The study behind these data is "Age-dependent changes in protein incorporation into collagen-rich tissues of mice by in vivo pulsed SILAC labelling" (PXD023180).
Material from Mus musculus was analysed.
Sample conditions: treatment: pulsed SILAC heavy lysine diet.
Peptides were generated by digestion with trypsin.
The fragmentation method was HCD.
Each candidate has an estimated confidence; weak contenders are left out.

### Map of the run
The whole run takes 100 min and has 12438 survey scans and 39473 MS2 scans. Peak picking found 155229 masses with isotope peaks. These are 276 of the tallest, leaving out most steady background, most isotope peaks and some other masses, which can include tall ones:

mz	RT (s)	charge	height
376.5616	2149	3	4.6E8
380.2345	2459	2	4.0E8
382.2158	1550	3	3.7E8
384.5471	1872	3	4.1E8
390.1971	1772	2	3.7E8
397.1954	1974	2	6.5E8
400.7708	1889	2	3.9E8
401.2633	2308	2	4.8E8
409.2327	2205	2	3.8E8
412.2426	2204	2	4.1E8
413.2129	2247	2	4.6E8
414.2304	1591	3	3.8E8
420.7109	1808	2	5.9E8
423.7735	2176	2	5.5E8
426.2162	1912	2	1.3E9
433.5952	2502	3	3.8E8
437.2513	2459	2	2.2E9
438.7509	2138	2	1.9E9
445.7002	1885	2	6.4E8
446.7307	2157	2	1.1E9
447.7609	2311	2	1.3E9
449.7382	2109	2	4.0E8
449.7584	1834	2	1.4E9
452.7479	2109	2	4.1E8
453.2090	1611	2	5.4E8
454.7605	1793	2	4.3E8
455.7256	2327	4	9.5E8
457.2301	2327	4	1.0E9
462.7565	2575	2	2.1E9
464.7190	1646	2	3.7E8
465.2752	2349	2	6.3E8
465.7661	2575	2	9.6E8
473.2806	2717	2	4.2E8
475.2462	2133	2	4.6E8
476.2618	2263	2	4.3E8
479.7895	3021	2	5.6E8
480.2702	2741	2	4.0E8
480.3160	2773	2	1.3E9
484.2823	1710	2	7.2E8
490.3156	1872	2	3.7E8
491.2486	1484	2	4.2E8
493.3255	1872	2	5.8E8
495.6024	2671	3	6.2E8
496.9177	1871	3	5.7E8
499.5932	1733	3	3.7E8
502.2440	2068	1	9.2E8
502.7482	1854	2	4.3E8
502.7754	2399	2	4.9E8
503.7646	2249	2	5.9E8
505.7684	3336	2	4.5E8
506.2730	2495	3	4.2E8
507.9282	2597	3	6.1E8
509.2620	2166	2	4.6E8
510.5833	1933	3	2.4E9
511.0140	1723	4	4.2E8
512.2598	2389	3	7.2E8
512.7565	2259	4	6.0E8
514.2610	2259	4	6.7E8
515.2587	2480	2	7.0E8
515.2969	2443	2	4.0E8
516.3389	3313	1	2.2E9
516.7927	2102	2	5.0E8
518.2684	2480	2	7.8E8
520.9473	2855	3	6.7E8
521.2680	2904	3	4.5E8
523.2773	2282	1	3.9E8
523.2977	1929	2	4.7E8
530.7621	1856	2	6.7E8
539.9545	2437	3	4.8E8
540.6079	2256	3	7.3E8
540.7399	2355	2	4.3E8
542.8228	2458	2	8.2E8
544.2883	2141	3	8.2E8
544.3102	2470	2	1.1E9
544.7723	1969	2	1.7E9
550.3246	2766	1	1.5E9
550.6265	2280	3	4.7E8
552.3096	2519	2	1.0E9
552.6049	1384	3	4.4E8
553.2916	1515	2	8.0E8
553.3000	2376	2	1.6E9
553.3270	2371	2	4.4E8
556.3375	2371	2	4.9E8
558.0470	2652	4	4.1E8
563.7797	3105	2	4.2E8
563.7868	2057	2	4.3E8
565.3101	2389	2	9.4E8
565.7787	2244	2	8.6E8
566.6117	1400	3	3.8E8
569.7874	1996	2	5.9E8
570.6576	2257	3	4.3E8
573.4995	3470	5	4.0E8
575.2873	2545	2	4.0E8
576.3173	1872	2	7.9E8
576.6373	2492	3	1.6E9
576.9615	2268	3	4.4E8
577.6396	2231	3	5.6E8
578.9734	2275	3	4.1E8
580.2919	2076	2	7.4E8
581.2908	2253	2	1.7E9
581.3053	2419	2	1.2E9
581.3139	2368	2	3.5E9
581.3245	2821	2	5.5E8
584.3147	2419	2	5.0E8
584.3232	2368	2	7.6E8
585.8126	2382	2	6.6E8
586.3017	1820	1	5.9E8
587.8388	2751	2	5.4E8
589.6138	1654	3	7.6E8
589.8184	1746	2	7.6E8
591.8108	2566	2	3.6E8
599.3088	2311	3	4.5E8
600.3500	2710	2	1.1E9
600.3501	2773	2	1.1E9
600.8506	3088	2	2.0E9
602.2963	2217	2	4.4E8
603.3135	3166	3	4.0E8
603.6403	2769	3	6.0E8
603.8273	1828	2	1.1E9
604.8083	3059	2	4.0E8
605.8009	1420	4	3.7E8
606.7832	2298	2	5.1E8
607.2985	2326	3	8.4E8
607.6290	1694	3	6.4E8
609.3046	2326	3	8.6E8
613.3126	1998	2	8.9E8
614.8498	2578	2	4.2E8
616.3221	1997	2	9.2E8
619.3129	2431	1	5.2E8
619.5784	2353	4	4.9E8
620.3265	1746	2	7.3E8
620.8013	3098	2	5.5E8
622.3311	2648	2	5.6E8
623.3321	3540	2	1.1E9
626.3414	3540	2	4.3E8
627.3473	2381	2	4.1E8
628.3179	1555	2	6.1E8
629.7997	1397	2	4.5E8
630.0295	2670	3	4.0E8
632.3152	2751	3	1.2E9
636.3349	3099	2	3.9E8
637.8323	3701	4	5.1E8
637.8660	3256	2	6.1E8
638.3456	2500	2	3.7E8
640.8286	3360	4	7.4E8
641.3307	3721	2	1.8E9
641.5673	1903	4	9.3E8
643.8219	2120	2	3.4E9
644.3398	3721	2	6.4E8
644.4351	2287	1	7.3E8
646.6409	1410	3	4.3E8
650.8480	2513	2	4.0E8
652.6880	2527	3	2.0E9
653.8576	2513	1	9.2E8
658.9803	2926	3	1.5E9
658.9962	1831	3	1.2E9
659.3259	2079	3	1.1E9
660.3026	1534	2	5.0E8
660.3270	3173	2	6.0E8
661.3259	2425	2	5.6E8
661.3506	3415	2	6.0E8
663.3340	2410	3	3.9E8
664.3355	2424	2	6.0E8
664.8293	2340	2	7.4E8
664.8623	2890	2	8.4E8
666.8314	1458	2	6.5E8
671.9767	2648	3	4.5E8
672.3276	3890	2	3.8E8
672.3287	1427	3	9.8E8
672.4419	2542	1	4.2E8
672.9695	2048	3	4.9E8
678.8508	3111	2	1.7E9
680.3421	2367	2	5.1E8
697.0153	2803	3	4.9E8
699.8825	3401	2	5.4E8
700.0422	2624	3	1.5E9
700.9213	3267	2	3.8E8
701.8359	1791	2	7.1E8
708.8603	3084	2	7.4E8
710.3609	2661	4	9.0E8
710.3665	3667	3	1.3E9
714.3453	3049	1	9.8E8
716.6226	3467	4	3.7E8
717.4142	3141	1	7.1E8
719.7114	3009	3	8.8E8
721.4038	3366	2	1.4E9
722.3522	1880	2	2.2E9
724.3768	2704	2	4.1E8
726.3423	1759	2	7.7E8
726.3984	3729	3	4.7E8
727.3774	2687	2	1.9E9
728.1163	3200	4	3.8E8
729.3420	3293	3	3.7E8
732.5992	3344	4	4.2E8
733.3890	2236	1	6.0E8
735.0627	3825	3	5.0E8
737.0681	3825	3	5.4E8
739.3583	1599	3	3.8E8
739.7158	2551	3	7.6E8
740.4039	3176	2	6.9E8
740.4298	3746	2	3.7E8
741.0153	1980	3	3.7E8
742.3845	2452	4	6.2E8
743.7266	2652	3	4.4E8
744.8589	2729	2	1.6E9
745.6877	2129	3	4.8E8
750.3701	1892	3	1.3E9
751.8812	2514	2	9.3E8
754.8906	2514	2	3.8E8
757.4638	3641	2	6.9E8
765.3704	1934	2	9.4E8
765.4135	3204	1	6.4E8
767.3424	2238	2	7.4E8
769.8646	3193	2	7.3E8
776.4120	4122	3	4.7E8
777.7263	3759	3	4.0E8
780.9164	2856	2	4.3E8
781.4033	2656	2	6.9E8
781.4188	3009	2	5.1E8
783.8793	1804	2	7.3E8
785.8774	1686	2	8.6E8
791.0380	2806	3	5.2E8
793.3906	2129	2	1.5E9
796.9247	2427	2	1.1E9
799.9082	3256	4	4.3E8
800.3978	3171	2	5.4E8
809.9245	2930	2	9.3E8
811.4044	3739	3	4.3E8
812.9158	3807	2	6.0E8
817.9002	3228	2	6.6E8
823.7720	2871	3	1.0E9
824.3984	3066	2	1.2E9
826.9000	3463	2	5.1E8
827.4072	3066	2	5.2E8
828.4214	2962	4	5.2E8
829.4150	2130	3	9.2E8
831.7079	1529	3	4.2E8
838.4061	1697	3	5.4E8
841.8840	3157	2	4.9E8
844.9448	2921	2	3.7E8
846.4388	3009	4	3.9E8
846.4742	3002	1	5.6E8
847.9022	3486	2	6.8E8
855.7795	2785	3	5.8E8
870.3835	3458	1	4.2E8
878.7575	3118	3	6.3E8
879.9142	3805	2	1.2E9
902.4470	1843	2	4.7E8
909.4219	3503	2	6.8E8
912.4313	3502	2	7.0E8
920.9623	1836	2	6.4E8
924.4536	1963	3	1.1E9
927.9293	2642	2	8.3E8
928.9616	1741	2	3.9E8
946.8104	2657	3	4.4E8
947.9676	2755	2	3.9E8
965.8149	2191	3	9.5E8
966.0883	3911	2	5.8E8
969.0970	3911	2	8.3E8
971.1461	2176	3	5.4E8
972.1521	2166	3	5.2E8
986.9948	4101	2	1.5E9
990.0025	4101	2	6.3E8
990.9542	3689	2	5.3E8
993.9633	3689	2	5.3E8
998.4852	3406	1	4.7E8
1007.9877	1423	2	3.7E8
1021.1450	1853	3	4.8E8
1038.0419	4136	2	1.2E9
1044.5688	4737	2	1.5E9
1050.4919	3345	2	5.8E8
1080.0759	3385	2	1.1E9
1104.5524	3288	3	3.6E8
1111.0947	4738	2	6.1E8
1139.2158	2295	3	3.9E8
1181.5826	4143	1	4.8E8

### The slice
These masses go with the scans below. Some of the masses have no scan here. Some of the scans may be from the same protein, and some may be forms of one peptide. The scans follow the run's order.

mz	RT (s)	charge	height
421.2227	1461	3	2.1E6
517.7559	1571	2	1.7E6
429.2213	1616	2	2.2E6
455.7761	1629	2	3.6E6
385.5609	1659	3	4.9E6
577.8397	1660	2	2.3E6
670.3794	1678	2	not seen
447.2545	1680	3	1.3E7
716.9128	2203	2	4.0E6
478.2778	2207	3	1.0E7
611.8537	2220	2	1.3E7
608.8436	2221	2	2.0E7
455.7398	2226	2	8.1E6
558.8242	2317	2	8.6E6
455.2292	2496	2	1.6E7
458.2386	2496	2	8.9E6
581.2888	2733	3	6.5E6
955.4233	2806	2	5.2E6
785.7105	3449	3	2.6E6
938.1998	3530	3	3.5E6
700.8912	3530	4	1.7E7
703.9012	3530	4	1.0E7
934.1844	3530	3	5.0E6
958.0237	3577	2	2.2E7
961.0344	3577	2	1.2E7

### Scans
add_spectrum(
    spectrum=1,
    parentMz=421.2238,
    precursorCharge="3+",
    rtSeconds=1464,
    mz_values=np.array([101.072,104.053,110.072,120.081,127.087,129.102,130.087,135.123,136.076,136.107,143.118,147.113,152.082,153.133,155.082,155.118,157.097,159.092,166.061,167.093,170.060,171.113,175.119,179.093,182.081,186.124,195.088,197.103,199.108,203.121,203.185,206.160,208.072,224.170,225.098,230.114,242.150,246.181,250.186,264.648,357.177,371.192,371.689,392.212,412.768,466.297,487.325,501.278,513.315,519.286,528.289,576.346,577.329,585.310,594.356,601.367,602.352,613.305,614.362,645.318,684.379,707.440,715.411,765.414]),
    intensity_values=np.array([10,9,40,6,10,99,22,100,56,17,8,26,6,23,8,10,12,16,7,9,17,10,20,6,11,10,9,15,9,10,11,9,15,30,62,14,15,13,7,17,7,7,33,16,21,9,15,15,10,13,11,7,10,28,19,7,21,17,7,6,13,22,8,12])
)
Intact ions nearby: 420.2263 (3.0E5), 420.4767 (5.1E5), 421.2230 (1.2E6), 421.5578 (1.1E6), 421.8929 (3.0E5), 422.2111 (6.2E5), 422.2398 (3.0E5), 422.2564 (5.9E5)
Top hit: SHSGKYDLQVK
Posterior probability: 99%
From: Myosin-binding protein C, slow-type (Mybpc1, A0A571BEN1)
Marked peaks:
y1: 147.113
y2: 246.181
y4: 487.325
y5: 602.352
y6: 765.414
y9++: 519.286
y10+++: 392.212
b2: 225.098
y1-H2O: 129.102
y1-NH3: 130.087
a2: 197.103
internal DLQ: 357.177
imm(Q): 101.072
imm(H): 110.072
imm(Y): 136.076

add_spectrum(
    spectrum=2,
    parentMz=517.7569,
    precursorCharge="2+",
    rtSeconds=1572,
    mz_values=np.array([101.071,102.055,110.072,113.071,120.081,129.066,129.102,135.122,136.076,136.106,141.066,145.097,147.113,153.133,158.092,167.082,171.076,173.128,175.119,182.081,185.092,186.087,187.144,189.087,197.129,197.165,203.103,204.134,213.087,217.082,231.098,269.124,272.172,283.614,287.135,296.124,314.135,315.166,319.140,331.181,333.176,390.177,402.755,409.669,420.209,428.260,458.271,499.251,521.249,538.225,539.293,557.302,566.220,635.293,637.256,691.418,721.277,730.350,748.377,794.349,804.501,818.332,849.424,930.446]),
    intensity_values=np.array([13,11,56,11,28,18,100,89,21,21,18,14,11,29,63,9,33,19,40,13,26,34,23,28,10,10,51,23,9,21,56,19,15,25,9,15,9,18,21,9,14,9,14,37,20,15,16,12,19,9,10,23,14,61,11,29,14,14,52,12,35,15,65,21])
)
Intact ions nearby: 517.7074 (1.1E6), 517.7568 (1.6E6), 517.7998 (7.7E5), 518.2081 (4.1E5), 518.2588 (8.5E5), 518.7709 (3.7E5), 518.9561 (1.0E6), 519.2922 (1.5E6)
Top hit: NATLNC[Carbamidomethyl]SVR
Posterior probability: 99%
From: Myosin-binding protein C, slow-type (Mybpc1, A0A571BEN1)
Marked peaks:
y1: 175.119
y4: 521.249
y5: 635.293
y6: 748.377
y7: 849.424
b2: 186.087
b3: 287.135
b3-H2O: 269.124
a2: 158.092

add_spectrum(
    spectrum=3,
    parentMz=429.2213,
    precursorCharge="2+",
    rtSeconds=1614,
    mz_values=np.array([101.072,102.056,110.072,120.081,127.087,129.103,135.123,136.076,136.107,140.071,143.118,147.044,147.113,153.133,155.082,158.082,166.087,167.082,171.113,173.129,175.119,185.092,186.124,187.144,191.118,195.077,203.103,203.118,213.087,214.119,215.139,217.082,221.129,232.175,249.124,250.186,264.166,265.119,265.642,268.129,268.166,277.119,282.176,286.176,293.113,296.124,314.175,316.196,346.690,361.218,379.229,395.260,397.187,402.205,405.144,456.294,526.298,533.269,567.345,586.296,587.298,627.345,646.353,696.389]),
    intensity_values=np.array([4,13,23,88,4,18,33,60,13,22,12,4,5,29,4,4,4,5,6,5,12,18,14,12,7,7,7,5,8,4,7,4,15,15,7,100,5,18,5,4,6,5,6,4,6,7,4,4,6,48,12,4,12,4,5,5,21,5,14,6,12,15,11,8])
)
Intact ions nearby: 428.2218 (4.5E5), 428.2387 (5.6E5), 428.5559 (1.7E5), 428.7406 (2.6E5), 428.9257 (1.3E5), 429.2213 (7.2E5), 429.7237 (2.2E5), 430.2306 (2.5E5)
Top hit: ETTFEPK[Label:13C(6)]
Posterior probability: 99%
From: Myosin-binding protein C, slow-type (Mybpc1, A0A571BEN1)
Marked peaks:
y1: 153.133
y2: 250.186
y3: 379.229
y4: 526.298
y5: 627.345
y5++: 314.175
y1-H2O: 135.123
y1-NH3: 136.107
y2-H2O: 232.175
y3-H2O: 361.218
b2-H2O: 213.087
a1: 102.056
a2: 203.103
internal TF-CO: 221.129
internal TF: 249.124
internal FE: 277.119
imm(F): 120.081

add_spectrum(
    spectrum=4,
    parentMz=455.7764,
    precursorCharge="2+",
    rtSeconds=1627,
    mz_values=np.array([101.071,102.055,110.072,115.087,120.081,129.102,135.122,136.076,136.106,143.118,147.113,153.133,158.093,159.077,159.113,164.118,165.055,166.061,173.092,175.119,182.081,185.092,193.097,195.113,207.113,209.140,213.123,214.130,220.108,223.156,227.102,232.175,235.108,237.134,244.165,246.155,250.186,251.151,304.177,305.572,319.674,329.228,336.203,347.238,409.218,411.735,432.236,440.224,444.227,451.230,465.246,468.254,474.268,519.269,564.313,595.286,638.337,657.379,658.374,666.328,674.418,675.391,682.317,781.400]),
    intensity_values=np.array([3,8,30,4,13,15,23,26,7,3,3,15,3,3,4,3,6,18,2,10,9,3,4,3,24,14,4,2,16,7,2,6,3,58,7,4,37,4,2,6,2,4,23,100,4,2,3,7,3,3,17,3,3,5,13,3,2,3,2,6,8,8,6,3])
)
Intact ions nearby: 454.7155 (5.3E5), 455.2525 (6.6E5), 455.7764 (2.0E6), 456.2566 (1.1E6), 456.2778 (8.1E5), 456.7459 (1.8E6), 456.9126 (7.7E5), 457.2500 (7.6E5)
Top hit: VHVIDPPK[Label:13C(6)]
Posterior probability: 99%
From: Myosin-binding protein C, slow-type (Mybpc1, A0A571BEN1)
Marked peaks:
y1: 153.133
y2: 250.186
y3: 347.238
y6: 674.418
b2: 237.134
b3: 336.203
b5: 564.313
y1-H2O: 135.122
y1-NH3: 136.106
y2-H2O: 232.175
y3-H2O: 329.228
a2: 209.140
internal PP: 195.113
internal HVID: 465.246
imm(H): 110.072

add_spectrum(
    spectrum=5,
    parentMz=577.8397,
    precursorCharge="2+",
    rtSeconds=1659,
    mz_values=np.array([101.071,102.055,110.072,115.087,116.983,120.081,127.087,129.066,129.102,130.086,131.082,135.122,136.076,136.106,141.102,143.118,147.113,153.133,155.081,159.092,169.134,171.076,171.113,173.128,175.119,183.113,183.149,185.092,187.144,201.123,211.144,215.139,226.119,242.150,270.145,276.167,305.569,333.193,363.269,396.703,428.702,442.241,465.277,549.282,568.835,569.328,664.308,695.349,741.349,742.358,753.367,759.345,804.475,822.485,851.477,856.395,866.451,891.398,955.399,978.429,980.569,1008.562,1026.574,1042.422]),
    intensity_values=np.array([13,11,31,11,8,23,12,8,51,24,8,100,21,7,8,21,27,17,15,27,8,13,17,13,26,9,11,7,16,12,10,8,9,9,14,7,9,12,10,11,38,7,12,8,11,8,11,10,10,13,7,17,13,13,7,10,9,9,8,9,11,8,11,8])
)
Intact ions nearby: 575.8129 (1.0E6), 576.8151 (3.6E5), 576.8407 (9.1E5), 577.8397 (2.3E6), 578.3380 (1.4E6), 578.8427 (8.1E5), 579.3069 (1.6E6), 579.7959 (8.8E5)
Top hit: KPRPELTWK
Posterior probability: 60%
From: Myosin-binding protein C, slow-type (Mybpc1, A0A571BEN1), if the peptide is right
Marked peaks:
y1: 147.113
y2: 333.193
y8: 1026.574
b7: 822.485
b8: 1008.562
y1-H2O: 129.102
y1-NH3: 130.086
b7-H2O: 804.475
a8: 980.569
parent-H2O++: 568.835
parent-NH3++: 569.328
imm(E): 102.055
imm(W): 159.092

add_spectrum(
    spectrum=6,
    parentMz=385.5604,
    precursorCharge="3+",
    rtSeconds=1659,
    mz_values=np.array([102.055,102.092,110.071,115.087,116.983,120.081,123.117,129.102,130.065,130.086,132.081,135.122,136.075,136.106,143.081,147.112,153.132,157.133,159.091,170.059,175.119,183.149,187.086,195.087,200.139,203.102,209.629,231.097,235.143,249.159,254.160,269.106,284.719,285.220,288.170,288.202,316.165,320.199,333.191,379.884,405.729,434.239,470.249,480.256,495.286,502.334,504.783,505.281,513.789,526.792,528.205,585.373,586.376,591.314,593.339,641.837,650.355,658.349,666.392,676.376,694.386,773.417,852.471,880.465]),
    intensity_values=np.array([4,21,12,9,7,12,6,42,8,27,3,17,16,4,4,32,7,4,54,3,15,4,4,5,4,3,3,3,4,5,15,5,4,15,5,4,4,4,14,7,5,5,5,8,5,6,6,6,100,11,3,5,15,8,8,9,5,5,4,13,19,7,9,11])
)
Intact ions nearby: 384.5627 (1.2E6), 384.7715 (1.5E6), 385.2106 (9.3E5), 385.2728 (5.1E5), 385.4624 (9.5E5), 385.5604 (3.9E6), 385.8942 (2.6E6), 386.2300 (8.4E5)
Top hit: PRPELTWKK
Posterior probability: 85%
Other candidates: KPRPELTWK 5%
More than one peptide fits the precursor and some of the fragments.
Marked peaks, taking the likeliest candidate:
y1: 147.112
b2: 254.160
b4: 480.256
b5: 593.339
b6: 694.386
b7: 880.465
b8++: 504.783
y1-H2O: 129.102
y1-NH3: 130.086
b5-H2O++: 288.170
b6-H2O: 676.376
a6: 666.392
a7: 852.471
parent-NH3+++: 379.884
imm(E): 102.055
imm(W): 159.091
b8++ iso1: 505.281

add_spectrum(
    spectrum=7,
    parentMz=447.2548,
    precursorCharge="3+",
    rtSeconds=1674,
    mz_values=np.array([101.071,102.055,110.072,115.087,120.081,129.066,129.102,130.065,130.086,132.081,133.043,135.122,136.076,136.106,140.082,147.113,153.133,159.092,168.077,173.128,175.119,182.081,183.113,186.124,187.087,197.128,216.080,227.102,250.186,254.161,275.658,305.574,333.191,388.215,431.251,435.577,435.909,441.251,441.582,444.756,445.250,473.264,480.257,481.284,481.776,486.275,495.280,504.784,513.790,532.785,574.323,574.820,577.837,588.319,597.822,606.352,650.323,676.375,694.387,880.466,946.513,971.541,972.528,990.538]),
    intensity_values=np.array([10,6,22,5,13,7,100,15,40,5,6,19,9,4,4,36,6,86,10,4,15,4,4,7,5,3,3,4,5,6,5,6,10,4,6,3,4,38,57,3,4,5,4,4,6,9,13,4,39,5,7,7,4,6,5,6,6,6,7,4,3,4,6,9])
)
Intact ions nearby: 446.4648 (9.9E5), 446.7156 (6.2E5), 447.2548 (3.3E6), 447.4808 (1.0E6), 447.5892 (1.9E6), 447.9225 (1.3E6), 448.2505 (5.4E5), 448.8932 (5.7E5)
Top hit: QGKPRPELTWK
Posterior probability: 99%
From: Myosin-binding protein C, slow-type (Mybpc1, A0A571BEN1)
Marked peaks:
y1: 147.113
y2: 333.191
y8++: 513.790
y9++: 577.837
y10++: 606.352
y1-H2O: 129.102
y1-NH3: 130.086
y8-H2O++: 504.784
b2-H2O: 168.077
b5-NH3++: 275.658
b7-H2O++: 388.215
b8-H2O++: 444.756
b8-NH3++: 445.250
b9-NH3: 990.538
b9-H2O++: 495.280
b10-H2O++: 588.319
a1: 101.071
parent-H2O+++: 441.251
parent-NH3+++: 441.582
internal GK: 186.124
internal PE: 227.102
internal PR: 254.161
internal PRPE: 480.257
internal PRPELT: 694.387
imm(E): 102.055
imm(W): 159.092

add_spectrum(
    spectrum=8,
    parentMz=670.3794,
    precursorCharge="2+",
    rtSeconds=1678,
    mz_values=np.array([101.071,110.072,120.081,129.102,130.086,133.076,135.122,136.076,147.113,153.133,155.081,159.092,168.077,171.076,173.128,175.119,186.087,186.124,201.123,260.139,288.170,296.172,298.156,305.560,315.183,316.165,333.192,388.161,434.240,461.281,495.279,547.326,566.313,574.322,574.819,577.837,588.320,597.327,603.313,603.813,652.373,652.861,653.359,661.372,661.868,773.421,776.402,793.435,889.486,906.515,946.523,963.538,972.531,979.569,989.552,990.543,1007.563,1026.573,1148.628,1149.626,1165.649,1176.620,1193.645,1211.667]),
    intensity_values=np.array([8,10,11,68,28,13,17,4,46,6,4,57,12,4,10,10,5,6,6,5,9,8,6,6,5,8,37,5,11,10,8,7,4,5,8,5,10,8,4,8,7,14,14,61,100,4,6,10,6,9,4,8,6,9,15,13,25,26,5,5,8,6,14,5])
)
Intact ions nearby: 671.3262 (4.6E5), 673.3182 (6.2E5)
The same neutral mass as scan 7, at another charge and at about the same time. The peaks in common include scan 7's y1, y2 and y9++.
Top hit: QGKPRPELTWK
Posterior probability: 99%
From: Myosin-binding protein C, slow-type (Mybpc1, A0A571BEN1)
Marked peaks:
y1: 147.113
y2: 333.192
y3: 434.240
y4: 547.326
y6: 773.421
y8: 1026.573
y9++: 577.837
b2: 186.087
b7: 793.435
b8: 906.515
b9: 1007.563
b10: 1193.645
b10++: 597.327
y1-H2O: 129.102
y1-NH3: 130.086
y2-H2O: 315.183
y2-NH3: 316.165
b2-H2O: 168.077
b3-H2O: 296.172
b7-NH3: 776.402
b8-NH3: 889.486
b9-H2O: 989.552
b9-NH3: 990.543
b9-H2O++: 495.279
b10-NH3: 1176.620
b10-H2O++: 588.320
a1: 101.071
a9: 979.569
a10: 1165.649
parent-H2O++: 661.372
parent-NH3++: 661.868
internal GK: 186.124
imm(W): 159.092

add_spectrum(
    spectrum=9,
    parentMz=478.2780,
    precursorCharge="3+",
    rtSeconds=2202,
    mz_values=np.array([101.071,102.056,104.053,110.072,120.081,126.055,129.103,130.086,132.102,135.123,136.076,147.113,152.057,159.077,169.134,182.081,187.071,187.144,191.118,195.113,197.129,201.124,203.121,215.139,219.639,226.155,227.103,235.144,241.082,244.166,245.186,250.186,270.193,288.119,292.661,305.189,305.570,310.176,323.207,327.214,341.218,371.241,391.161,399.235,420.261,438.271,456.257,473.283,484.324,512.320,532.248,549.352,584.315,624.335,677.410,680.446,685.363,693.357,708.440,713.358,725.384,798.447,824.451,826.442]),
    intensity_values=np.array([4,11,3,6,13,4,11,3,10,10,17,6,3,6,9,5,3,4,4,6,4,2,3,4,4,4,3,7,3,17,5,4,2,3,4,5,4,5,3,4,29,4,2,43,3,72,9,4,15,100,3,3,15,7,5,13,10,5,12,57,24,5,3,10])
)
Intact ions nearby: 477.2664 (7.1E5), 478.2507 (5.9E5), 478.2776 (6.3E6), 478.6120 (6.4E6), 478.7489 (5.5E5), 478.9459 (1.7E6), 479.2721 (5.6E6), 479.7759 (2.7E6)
Top hit: RLEIPVTGEPPPK
Posterior probability: 99%
From: Myosin-binding protein C, slow-type (Mybpc1, A0A571BEN1)
Marked peaks:
y1: 147.113
y2: 244.166
y3: 341.218
y4: 438.271
y4++: 219.639
y6: 624.335
y7: 725.384
y8: 824.451
b2: 270.193
b3: 399.235
b4: 512.320
b5++: 305.189
b6: 708.440
y1-H2O: 129.103
y1-NH3: 130.086
y2-H2O: 226.155
y3-H2O: 323.207
y4-H2O: 420.261
b3-H2O++: 191.118
a3: 371.241
a4: 484.324
a6: 680.446
internal TG: 159.077
internal PV-CO: 169.134
internal GE: 187.071
internal PP: 195.113
internal PV: 197.129
internal VT: 201.124
internal EP: 227.103
internal TGE: 288.119
imm(E): 102.056

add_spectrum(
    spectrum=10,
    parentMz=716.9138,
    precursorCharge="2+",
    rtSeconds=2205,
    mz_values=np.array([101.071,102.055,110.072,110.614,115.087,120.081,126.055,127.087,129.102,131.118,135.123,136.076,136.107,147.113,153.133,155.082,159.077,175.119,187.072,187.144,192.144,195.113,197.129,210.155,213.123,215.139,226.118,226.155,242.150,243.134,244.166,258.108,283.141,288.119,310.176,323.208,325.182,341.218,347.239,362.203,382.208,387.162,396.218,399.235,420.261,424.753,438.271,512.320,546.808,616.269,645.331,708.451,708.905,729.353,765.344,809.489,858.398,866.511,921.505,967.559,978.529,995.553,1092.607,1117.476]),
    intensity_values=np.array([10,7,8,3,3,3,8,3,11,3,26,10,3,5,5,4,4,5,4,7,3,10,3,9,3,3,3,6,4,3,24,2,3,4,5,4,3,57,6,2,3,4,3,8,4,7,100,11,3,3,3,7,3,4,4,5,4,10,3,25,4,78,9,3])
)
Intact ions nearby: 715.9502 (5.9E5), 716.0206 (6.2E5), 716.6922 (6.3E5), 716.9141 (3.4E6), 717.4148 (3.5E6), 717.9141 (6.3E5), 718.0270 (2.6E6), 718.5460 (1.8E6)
Same neutral mass as scan 9, at another charge and at about the same time. Recurring here: scan 9's b3, b4, y1, y2, y3 and y4.
Top hit: RLEIPVTGEPPPK
Posterior probability: 99%
From: Myosin-binding protein C, slow-type (Mybpc1, A0A571BEN1)
Marked peaks:
y1: 147.113
y2: 244.166
y3: 341.218
y4: 438.271
y9: 921.505
b3: 399.235
b4: 512.320
b7: 809.489
b8: 866.511
b9: 995.553
b10: 1092.607
b10++: 546.808
y1-H2O: 129.102
y2-H2O: 226.155
y3-H2O: 323.208
y4-H2O: 420.261
b3-NH3: 382.208
b8-H2O++: 424.753
b9-NH3: 978.529
a9: 967.559
internal TG: 159.077
internal GE: 187.072
internal PP: 195.113
internal PV: 197.129
internal LE-CO: 215.139
internal LE: 243.134
internal TGE: 288.119
imm(E): 102.055

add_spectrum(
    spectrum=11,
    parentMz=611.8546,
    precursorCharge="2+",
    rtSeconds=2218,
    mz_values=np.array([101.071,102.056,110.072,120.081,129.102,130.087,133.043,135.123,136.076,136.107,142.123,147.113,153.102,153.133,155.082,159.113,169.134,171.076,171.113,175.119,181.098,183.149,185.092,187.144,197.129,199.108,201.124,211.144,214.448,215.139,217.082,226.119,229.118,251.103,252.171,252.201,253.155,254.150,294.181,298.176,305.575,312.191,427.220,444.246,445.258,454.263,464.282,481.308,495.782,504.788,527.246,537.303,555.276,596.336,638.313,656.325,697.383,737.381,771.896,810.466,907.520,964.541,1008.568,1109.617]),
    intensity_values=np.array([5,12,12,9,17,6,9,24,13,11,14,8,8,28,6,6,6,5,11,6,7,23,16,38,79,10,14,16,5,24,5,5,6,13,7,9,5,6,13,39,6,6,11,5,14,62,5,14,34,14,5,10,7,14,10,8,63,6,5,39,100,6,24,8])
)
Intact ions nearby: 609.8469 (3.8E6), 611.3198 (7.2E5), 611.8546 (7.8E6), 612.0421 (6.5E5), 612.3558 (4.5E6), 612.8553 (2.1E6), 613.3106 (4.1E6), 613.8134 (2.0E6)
Top hit: ITTPLTDQTVK[Label:13C(6)]
Posterior probability: 99%
From: Myosin-binding protein C, slow-type (Mybpc1, A0A571BEN1)
Marked peaks:
y1: 153.133
y2: 252.201
y4: 481.308
y5: 596.336
y6: 697.383
y7: 810.466
y8: 907.520
y8++: 454.263
y9: 1008.568
y9++: 504.788
y10: 1109.617
b2: 215.139
y1-H2O: 135.123
y1-NH3: 136.107
y4-NH3: 464.282
y8-H2O++: 445.258
y9-H2O++: 495.782
b2-H2O: 197.129
b3-H2O: 298.176
a2: 187.144
internal TP-CO: 171.113
internal TP-H2O: 181.098
internal PL-CO: 183.149
internal TP: 199.108
internal TV: 201.124
internal PL: 211.144
internal TD: 217.082
internal TPL-H2O: 294.181
internal TPL: 312.191
internal PLTD: 427.220
internal PLTDQ: 555.276
internal PLTDQT: 656.325
imm(Q): 101.071

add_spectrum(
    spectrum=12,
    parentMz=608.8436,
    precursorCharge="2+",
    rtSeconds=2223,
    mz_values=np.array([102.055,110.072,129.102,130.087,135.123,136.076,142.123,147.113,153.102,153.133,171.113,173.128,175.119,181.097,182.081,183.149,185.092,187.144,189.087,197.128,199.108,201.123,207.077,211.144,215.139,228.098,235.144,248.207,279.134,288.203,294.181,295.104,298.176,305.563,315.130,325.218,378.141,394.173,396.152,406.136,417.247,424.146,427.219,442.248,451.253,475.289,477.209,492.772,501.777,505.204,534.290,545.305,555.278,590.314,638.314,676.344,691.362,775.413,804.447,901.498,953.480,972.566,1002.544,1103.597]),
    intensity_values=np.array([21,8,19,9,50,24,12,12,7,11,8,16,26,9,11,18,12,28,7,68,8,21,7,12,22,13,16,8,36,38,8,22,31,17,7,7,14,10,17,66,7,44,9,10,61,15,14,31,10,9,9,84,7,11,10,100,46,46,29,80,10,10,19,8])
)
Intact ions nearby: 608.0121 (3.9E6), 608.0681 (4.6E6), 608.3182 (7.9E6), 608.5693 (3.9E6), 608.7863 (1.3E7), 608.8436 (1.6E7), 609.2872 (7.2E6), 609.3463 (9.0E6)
Compared with scan 11, the neutral mass is about 6.02 Da lighter. Recurring here: scan 11's b2. Shifted by that mass: scan 11's y1 to 147.113, y4 to 475.289, y5 to 590.314, y6 to 691.362, y7 to 804.447.
Top hit: ITTPLTDQTVK
Posterior probability: 99%
From: Myosin-binding protein C, slow-type (Mybpc1, A0A571BEN1)
Marked peaks:
y1: 147.113
y4: 475.289
y5: 590.314
y6: 691.362
y7: 804.447
y8: 901.498
y8++: 451.253
y9: 1002.544
y9++: 501.777
y10: 1103.597
b2: 215.139
y1-H2O: 129.102
y1-NH3: 130.087
y8-H2O++: 442.248
y9-H2O++: 492.772
b2-H2O: 197.128
b3-H2O: 298.176
a2: 187.144
internal PLTD: 427.219
internal PLTDQ: 555.278

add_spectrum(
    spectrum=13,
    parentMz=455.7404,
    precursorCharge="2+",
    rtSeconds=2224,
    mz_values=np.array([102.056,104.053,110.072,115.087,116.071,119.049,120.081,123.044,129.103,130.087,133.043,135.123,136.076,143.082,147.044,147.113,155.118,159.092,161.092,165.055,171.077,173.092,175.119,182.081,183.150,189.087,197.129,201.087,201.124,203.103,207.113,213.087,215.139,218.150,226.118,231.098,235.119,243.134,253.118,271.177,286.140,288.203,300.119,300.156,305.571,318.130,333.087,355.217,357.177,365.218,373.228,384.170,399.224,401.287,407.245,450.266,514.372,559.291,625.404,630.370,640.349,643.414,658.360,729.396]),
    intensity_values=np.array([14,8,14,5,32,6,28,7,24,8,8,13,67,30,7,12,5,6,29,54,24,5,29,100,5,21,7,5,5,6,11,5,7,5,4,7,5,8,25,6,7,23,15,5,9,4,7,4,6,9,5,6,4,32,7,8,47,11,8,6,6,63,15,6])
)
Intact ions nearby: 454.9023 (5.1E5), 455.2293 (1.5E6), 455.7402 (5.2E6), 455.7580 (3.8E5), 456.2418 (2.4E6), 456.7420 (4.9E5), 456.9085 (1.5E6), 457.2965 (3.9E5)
Top hit: KMIEGVAY
Posterior probability: 95%
From: Myosin-binding protein C, slow-type (Mybpc1, A0A571BEN1)
Marked peaks:
y1: 182.081
y2: 253.118
b3: 373.228
b5: 559.291
b6: 658.360
b7: 729.396
b3-H2O: 355.217
b6-H2O: 640.349
internal EGV: 286.140
internal IEG: 300.156
internal EGVA: 357.177
internal IEGV: 399.224
imm(E): 102.056
imm(M): 104.053
imm(Y): 136.076

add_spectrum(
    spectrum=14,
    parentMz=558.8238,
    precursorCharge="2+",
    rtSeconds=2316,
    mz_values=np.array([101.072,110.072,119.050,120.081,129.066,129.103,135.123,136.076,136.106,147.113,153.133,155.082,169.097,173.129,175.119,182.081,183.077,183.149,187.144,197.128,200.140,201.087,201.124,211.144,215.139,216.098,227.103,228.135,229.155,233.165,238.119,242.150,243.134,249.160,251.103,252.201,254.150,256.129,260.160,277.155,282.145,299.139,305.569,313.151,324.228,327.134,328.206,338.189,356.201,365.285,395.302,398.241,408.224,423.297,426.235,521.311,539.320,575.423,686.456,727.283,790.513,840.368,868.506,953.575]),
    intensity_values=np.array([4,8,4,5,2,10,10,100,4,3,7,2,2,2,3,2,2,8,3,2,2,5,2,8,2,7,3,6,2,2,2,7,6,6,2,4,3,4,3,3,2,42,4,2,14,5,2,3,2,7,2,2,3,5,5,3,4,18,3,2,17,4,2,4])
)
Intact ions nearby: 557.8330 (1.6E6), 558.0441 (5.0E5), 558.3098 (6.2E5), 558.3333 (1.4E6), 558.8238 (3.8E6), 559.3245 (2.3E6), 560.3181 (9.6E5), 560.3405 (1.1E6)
Top hit: YYSQPILVK[Label:13C(6)]
Posterior probability: 99%
From: Myosin-binding protein C, slow-type (Mybpc1, A0A571BEN1)
Marked peaks:
y1: 153.133
y2: 252.201
y3: 365.285
y5: 575.423
y7: 790.513
y8: 953.575
b2: 327.134
y1-H2O: 135.123
y1-NH3: 136.106
y6-NH3: 686.456
a2: 299.139
internal PI-CO: 183.149
internal PI: 211.144
internal SQ: 216.098
internal YS: 251.103
internal SQP: 313.151
internal PIL: 324.228
internal PILV: 423.297
internal SQPI: 426.235
imm(Q): 101.072
imm(Y): 136.076

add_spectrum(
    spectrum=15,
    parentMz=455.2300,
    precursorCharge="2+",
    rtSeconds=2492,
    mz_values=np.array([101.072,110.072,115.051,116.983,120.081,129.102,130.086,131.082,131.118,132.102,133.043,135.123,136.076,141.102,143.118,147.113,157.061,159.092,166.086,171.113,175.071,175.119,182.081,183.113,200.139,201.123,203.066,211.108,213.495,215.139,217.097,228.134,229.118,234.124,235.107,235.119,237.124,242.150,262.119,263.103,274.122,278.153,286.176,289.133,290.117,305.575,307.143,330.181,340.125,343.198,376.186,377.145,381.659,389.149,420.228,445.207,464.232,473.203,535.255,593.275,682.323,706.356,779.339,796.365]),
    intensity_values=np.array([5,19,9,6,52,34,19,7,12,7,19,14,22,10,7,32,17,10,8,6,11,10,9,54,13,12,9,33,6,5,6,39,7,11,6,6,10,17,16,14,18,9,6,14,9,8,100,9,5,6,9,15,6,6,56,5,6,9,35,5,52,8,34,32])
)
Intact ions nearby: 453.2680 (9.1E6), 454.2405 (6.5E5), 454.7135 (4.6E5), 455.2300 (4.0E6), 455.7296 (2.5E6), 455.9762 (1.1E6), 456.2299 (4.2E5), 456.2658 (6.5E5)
Top hit: LNFDLC[Carbamidomethyl]K
Posterior probability: 99%
From: Myosin-binding protein C, slow-type (Mybpc1, A0A571BEN1)
Marked peaks:
y1: 147.113
y2: 307.143
y3: 420.228
y4: 535.255
y5: 682.323
y6: 796.365
b2: 228.134
y1-H2O: 129.102
y1-NH3: 130.086
y2-H2O: 289.133
y2-NH3: 290.117
y6-NH3: 779.339
b2-NH3: 211.108
b4-NH3: 473.203
a2: 200.139
internal DL-CO: 201.123
internal DL: 229.118
internal NF-CO: 234.124
internal FD-CO: 235.107
internal NF: 262.119
internal FD: 263.103
internal LC[Carbamidomethyl]: 274.122
internal FDL: 376.186
internal NFD: 377.145
internal DLC[Carbamidomethyl]: 389.149
imm(F): 120.081
imm(C(cam)): 133.043

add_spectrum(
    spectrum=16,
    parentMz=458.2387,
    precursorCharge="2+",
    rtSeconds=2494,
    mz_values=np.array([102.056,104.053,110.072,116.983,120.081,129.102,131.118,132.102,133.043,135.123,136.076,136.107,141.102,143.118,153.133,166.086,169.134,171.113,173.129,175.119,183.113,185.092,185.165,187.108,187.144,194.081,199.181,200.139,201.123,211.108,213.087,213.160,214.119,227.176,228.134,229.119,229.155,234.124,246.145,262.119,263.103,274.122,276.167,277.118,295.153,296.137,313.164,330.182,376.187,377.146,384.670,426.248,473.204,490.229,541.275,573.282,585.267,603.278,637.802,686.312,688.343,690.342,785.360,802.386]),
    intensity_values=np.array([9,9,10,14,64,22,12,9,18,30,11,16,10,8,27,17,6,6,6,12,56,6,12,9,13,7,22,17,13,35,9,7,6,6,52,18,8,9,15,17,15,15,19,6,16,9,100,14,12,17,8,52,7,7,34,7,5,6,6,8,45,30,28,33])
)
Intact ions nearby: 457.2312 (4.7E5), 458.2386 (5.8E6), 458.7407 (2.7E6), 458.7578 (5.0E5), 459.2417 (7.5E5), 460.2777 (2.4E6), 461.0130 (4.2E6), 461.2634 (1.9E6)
Compared with scan 15, the neutral mass is about 6.02 Da heavier. The peaks in common include scan 15's b2. Moved by the same mass: that scan's y1 to 153.133, y2 to 313.164, y3 to 426.248, y4 to 541.275, y5 to 688.343.
Top hit: LNFDLC[Carbamidomethyl]K[Label:13C(6)]
Posterior probability: 99%
From: Myosin-binding protein C, slow-type (Mybpc1, A0A571BEN1)
Marked peaks:
y1: 153.133
y2: 313.164
y3: 426.248
y4: 541.275
y5: 688.343
y6: 802.386
b2: 228.134
b4: 490.229
y1-H2O: 135.123
y1-NH3: 136.107
y2-H2O: 295.153
y2-NH3: 296.137
y6-NH3: 785.360
b2-NH3: 211.108
b4-NH3: 473.204
a2: 200.139
internal DL-CO: 201.123
internal DL: 229.119
internal NF-CO: 234.124
internal NF: 262.119
internal FD: 263.103
internal LC[Carbamidomethyl]: 274.122
internal FDL: 376.187
internal NFD: 377.146
imm(F): 120.081
imm(C(cam)): 133.043

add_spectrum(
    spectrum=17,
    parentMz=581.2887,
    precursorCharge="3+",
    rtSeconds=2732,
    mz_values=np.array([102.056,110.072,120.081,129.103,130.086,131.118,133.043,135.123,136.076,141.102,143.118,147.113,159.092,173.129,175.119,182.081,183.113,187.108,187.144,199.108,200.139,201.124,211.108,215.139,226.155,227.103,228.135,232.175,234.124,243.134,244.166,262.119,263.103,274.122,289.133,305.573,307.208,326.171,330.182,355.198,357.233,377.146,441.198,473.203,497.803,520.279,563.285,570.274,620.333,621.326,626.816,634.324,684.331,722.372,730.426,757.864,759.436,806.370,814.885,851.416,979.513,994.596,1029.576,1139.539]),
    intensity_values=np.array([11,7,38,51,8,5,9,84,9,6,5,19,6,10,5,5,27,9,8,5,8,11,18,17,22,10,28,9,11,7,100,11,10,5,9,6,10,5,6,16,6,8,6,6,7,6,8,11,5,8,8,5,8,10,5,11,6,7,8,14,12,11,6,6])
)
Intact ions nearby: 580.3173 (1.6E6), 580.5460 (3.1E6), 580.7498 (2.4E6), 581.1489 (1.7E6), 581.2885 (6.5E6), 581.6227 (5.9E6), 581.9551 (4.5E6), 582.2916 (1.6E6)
Against scan 15, the neutral mass is about 832.40 Da heavier. Recurring here: scan 15's b2 and y1. Moved by the same mass: scan 15's y2 to 1139.539 (y9 here).
Top hit: LNFDLC[Carbamidomethyl]KETTFEPK
Posterior probability: 99%
From: Myosin-binding protein C, slow-type (Mybpc1, A0A571BEN1)
Marked peaks:
y1: 147.113
y2: 244.166
y3++: 187.108
y4: 520.279
y5: 621.326
y6: 722.372
y7: 851.416
y8: 979.513
y9: 1139.539
y9++: 570.274
y10++: 626.816
y11++: 684.331
y12++: 757.864
y13++: 814.885
b2: 228.135
y1-H2O: 129.103
y1-NH3: 130.086
y2-H2O: 226.155
y3-H2O: 355.198
y13-NH3++: 806.370
b2-NH3: 211.108
b4-NH3: 473.203
a2: 200.139
internal EP-CO: 199.108
internal EP: 227.103
internal NF-CO: 234.124
internal NF: 262.119
internal FD: 263.103
internal LC[Carbamidomethyl]: 274.122
internal C[Carbamidomethyl]K: 289.133
internal NFD: 377.146
imm(E): 102.056
imm(F): 120.081
imm(C(cam)): 133.043

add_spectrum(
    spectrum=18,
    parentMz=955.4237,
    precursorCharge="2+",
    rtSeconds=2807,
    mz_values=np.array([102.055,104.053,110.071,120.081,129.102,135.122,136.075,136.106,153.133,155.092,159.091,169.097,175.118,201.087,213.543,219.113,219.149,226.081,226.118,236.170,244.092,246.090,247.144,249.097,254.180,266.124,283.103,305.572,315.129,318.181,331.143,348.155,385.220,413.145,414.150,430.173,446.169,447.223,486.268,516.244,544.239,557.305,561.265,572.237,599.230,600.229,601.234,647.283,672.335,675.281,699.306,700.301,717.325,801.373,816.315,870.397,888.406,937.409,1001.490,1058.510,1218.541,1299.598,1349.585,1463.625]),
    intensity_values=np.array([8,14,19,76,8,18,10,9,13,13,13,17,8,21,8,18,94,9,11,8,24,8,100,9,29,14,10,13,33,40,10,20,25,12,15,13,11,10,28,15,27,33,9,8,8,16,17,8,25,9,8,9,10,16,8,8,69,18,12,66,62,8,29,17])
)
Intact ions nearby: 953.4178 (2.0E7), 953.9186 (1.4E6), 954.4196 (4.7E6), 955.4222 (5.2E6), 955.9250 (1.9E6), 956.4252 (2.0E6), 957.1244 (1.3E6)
Top hit: VFAENMC[Carbamidomethyl]GLSEDATMTK[Label:13C(6)]
Posterior probability: 99%
From: Myosin-binding protein C, slow-type (Mybpc1, A0A571BEN1)
Marked peaks:
y1: 153.133
y2: 254.180
y3: 385.220
y4: 486.268
y5: 557.305
y6: 672.335
y7: 801.373
y8: 888.406
y9: 1001.490
y10: 1058.510
y11: 1218.541
y12: 1349.585
y13: 1463.625
b2: 247.144
b3: 318.181
b4: 447.223
b5: 561.265
y1-H2O: 135.122
y1-NH3: 136.106
y2-H2O: 236.170
y8-H2O: 870.397
b5-NH3: 544.239
b6-NH3: 675.281
a2: 219.149
internal AE: 201.087
internal FA: 219.113
internal EN-H2O: 226.081
internal EN: 244.092
internal NM: 246.090
internal AEN: 315.129
internal C[Carbamidomethyl]GL: 331.143
internal FAE: 348.155
internal AENM: 446.169
imm(E): 102.055
imm(M): 104.053
imm(F): 120.081

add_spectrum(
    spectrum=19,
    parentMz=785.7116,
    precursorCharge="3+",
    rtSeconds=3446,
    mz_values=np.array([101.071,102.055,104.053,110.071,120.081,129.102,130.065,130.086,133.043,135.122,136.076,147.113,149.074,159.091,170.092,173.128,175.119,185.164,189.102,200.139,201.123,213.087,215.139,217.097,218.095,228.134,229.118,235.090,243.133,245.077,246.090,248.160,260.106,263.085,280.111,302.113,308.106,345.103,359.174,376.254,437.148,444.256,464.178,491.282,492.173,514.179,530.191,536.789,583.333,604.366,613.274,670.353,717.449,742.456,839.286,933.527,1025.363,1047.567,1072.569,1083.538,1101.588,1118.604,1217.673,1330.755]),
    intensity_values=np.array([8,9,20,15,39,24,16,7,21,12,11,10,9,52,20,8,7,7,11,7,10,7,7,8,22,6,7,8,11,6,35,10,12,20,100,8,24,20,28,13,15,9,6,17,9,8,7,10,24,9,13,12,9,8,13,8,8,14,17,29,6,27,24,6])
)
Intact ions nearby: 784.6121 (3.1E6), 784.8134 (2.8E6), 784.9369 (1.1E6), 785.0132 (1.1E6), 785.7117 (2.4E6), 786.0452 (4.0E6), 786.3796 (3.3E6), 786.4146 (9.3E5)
Top hit: C[Carbamidomethyl]FEGTEDWIVANTDLIDKTK
Posterior probability: 99%
From: Myosin-binding protein C, slow-type (Mybpc1, A0A571BEN1)
Marked peaks:
y1: 147.113
y2: 248.160
y3: 376.254
y4: 491.282
y5: 604.366
y6: 717.449
y8: 933.527
y9: 1047.567
y10: 1118.604
y11: 1217.673
y12: 1330.755
b2: 308.106
b3: 437.148
b7: 839.286
b8: 1025.363
y1-H2O: 129.102
y1-NH3: 130.086
a1: 133.043
a2: 280.111
internal DL-CO: 201.123
internal DL: 229.118
internal ED: 245.077
internal DW: 302.113
imm(E): 102.055
imm(F): 120.081
imm(W): 159.091

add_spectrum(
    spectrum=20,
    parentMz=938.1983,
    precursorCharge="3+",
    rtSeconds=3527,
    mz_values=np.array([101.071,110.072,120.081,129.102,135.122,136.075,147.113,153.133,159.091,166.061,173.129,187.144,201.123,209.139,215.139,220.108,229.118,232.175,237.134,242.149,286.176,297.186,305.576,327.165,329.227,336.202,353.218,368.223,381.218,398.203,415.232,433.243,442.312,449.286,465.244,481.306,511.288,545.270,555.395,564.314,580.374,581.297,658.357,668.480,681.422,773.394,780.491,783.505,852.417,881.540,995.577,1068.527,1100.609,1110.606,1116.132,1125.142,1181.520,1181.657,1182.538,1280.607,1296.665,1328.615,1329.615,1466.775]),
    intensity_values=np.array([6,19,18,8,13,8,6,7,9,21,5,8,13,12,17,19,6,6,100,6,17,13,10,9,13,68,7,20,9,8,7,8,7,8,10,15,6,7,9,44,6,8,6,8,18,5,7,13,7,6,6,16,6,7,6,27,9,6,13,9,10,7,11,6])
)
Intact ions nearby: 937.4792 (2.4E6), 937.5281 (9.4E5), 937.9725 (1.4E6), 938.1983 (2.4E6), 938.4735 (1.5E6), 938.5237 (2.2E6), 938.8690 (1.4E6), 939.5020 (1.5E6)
Relative to scan 4, the neutral mass is about 1902.03 Da heavier. Recurring here: that scan's b2, b3, b5 and y1.
Top hit: VHVIDPPK[Label:13C(6)]IILDGLDADNTVTVIAGSK[Label:13C(6)]
Posterior probability: 99%
From: Myosin-binding protein C, slow-type (Mybpc1, A0A571BEN1)
Marked peaks:
y1: 153.133
y3: 297.186
y4: 368.223
y5: 481.306
y6: 580.374
y7: 681.422
y8: 780.491
y9: 881.540
y10: 995.577
y11: 1110.606
y13: 1296.665
y15: 1466.775
y22++: 1125.142
b2: 237.134
b3: 336.202
b4: 449.286
b5: 564.314
y1-H2O: 135.122
y22-H2O++: 1116.132
a2: 209.139
internal TV-CO: 173.129
internal TV: 201.123
internal ID: 229.118
internal PK[Label:13C(6)]: 232.175
internal IAG: 242.149
internal PPK[Label:13C(6)]: 329.227
internal PPK[Label:13C(6)]I: 442.312
internal HVID: 465.244
internal PPK[Label:13C(6)]II: 555.395
internal PPK[Label:13C(6)]IIL: 668.480
imm(H): 110.072

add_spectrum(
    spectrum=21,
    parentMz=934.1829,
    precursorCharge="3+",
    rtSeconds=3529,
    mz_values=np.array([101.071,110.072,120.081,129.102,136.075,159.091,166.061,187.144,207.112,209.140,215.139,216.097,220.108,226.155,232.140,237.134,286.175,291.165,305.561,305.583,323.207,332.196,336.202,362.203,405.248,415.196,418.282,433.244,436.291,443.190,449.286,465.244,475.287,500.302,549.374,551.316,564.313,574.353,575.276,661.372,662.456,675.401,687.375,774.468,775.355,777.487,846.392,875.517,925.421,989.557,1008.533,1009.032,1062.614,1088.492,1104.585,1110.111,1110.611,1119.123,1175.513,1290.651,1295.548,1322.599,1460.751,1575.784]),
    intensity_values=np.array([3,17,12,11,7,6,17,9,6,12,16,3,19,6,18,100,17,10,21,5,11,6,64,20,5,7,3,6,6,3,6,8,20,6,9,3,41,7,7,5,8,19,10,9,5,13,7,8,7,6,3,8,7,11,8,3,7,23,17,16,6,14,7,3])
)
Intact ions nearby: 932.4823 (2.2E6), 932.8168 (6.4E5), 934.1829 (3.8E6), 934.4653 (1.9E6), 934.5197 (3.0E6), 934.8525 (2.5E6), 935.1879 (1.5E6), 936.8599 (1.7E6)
Relative to scan 20, the neutral mass is about 12.05 Da lighter. Recurring here: scan 20's b2, b3, b4 and b5. Moved by the same mass, divided by the ion's charge: that scan's y22++ to 1119.123.
Top hit: VHVIDPPKIILDGLDADNTVTVIAGSK
Posterior probability: 99%
From: Myosin-binding protein C, slow-type (Mybpc1, A0A571BEN1)
Marked peaks:
y3: 291.165
y4: 362.203
y5: 475.287
y6: 574.353
y7: 675.401
y8: 774.468
y9: 875.517
y10: 989.557
y11: 1104.585
y13: 1290.651
y15: 1460.751
y16: 1575.784
y22++: 1119.123
b2: 237.134
b3: 336.202
b4: 449.286
b5: 564.313
b9++: 500.302
y1-H2O: 129.102
y22-H2O++: 1110.111
y22-NH3++: 1110.611
a2: 209.140
internal NT: 216.097
internal PK: 226.155
internal PPK: 323.207
internal PPKI: 436.291
internal HVID: 465.244
internal PPKII: 549.374
internal PPKIIL: 662.456
imm(H): 110.072

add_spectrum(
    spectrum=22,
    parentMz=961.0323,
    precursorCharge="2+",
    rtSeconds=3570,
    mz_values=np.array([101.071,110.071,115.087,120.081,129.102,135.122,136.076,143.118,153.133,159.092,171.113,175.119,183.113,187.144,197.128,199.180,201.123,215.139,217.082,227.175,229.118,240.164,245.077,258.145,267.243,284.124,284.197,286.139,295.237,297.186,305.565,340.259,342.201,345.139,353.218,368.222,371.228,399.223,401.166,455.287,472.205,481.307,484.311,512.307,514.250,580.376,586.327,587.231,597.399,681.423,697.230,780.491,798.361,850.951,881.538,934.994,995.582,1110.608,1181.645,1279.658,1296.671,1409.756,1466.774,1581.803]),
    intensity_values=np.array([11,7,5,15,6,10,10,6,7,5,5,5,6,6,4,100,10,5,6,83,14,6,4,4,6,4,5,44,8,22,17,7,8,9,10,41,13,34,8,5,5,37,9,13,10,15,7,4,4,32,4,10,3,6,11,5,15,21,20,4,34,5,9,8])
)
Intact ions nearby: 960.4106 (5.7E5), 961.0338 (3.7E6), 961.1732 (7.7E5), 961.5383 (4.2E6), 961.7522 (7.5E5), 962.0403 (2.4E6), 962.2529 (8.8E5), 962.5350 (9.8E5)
Compared with scan 20, this peptide measures about 891.52 Da lighter. Recurring here: that scan's y6, y7, y8, y9, y10, y11, y13 and y15.
Top hit: IILDGLDADNTVTVIAGSK[Label:13C(6)]
Posterior probability: 99%
From: Myosin-binding protein C, slow-type (Mybpc1, A0A571BEN1)
Marked peaks:
y1: 153.133
y2: 240.164
y3: 297.186
y4: 368.222
y5: 481.307
y6: 580.376
y7: 681.423
y8: 780.491
y9: 881.538
y10: 995.582
y11: 1110.608
y12: 1181.645
y13: 1296.671
y14: 1409.756
y15: 1466.774
y16: 1581.803
b2: 227.175
b3: 340.259
b4: 455.287
b5: 512.307
y1-H2O: 135.122
a2: 199.180
a5: 484.311
internal GL-CO: 143.118
internal GL: 171.113
internal TV-H2O: 183.113
internal TV: 201.123
internal LD: 229.118
internal VIA: 284.197
internal LDG: 286.139
internal ILD: 342.201
internal ILDG: 399.223
internal DGLD: 401.166

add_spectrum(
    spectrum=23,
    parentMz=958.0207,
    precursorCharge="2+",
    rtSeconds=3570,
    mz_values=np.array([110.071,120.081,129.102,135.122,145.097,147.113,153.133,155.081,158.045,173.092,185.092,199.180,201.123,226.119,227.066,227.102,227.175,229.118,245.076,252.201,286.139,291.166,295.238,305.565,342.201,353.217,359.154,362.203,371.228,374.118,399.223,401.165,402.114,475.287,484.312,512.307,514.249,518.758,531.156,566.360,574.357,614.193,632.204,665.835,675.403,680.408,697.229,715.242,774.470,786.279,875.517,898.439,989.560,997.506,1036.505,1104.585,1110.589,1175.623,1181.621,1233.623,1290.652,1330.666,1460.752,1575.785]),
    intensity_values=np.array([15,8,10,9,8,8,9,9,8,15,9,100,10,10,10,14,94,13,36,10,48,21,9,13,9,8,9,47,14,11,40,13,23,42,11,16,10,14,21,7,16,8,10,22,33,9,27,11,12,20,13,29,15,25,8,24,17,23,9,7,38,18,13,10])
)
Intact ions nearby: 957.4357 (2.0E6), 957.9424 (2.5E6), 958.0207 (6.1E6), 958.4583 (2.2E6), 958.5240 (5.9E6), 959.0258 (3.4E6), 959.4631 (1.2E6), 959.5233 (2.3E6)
Compared with scan 22, this peptide measures about 6.02 Da lighter. Shared peaks include scan 22's b2 and b5. Moved by the same mass: scan 22's y1 to 147.113, y3 to 291.166, y4 to 362.203, y5 to 475.287, y6 to 574.357.
Top hit: IILDGLDADNTVTVIAGSK
Posterior probability: 99%
From: Myosin-binding protein C, slow-type (Mybpc1, A0A571BEN1)
Marked peaks:
y1: 147.113
y3: 291.166
y4: 362.203
y5: 475.287
y6: 574.357
y7: 675.403
y8: 774.470
y9: 875.517
y10: 989.560
y11: 1104.585
y12: 1175.623
y13: 1290.652
y15: 1460.752
y16: 1575.785
b2: 227.175
b5: 512.307
y1-H2O: 129.102
a2: 199.180
a5: 484.312
internal TV: 201.123
internal LD: 229.118
internal LDG: 286.139
internal ILD: 342.201
internal ILDG: 399.223
internal DGLD: 401.165

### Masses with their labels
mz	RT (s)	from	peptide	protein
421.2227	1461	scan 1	SHSGKYDLQVK	Mybpc1
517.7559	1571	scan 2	NATLNC[Carbamidomethyl]SVR	Mybpc1
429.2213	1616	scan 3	ETTFEPK[Label:13C(6)]	Mybpc1
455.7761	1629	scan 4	VHVIDPPK[Label:13C(6)]	Mybpc1
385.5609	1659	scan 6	PRPELTWKK	-
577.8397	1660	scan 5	KPRPELTWK (uncertain)	Mybpc1, if the peptide is right
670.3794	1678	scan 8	QGKPRPELTWK	Mybpc1
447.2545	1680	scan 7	QGKPRPELTWK	Mybpc1
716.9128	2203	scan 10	RLEIPVTGEPPPK	Mybpc1
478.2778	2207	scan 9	RLEIPVTGEPPPK	Mybpc1
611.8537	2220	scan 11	ITTPLTDQTVK[Label:13C(6)]	Mybpc1
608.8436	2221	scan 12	ITTPLTDQTVK	Mybpc1
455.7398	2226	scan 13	KMIEGVAY	Mybpc1
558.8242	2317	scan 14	YYSQPILVK[Label:13C(6)]	Mybpc1
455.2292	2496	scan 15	LNFDLC[Carbamidomethyl]K	Mybpc1
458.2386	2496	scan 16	LNFDLC[Carbamidomethyl]K[Label:13C(6)]	Mybpc1
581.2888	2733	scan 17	LNFDLC[Carbamidomethyl]KETTFEPK	Mybpc1
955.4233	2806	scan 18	VFAENMC[Carbamidomethyl]GLSEDATMTK[Label:13C(6)]	Mybpc1
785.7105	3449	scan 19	C[Carbamidomethyl]FEGTEDWIVANTDLIDKTK	Mybpc1
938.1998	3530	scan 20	VHVIDPPK[Label:13C(6)]IILDGLDADNTVTVIAGSK[Label:13C(6)]	Mybpc1
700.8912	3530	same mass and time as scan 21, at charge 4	VHVIDPPKIILDGLDADNTVTVIAGSK	Mybpc1
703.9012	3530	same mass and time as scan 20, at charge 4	VHVIDPPK[Label:13C(6)]IILDGLDADNTVTVIAGSK[Label:13C(6)]	Mybpc1
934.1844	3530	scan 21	VHVIDPPKIILDGLDADNTVTVIAGSK	Mybpc1
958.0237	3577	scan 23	IILDGLDADNTVTVIAGSK	Mybpc1
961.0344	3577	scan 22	IILDGLDADNTVTVIAGSK[Label:13C(6)]	Mybpc1

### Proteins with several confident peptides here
- Scans 1, 2, 3, 4, 7, 8, 9, 10, 11, 12, 13, 14, 15, 16, 17, 18, 19, 20, 21, 22 and 23: 15 peptides of Myosin-binding protein C, slow-type (Mybpc1, A0A571BEN1). These scans cover residues 422-432, 503-529, 531-543, 656-677, 744-763, 792-800, 833-843, 873-883, 974-990 and 1032-1040 of its 1139 residues. Scan 5 may belong here too.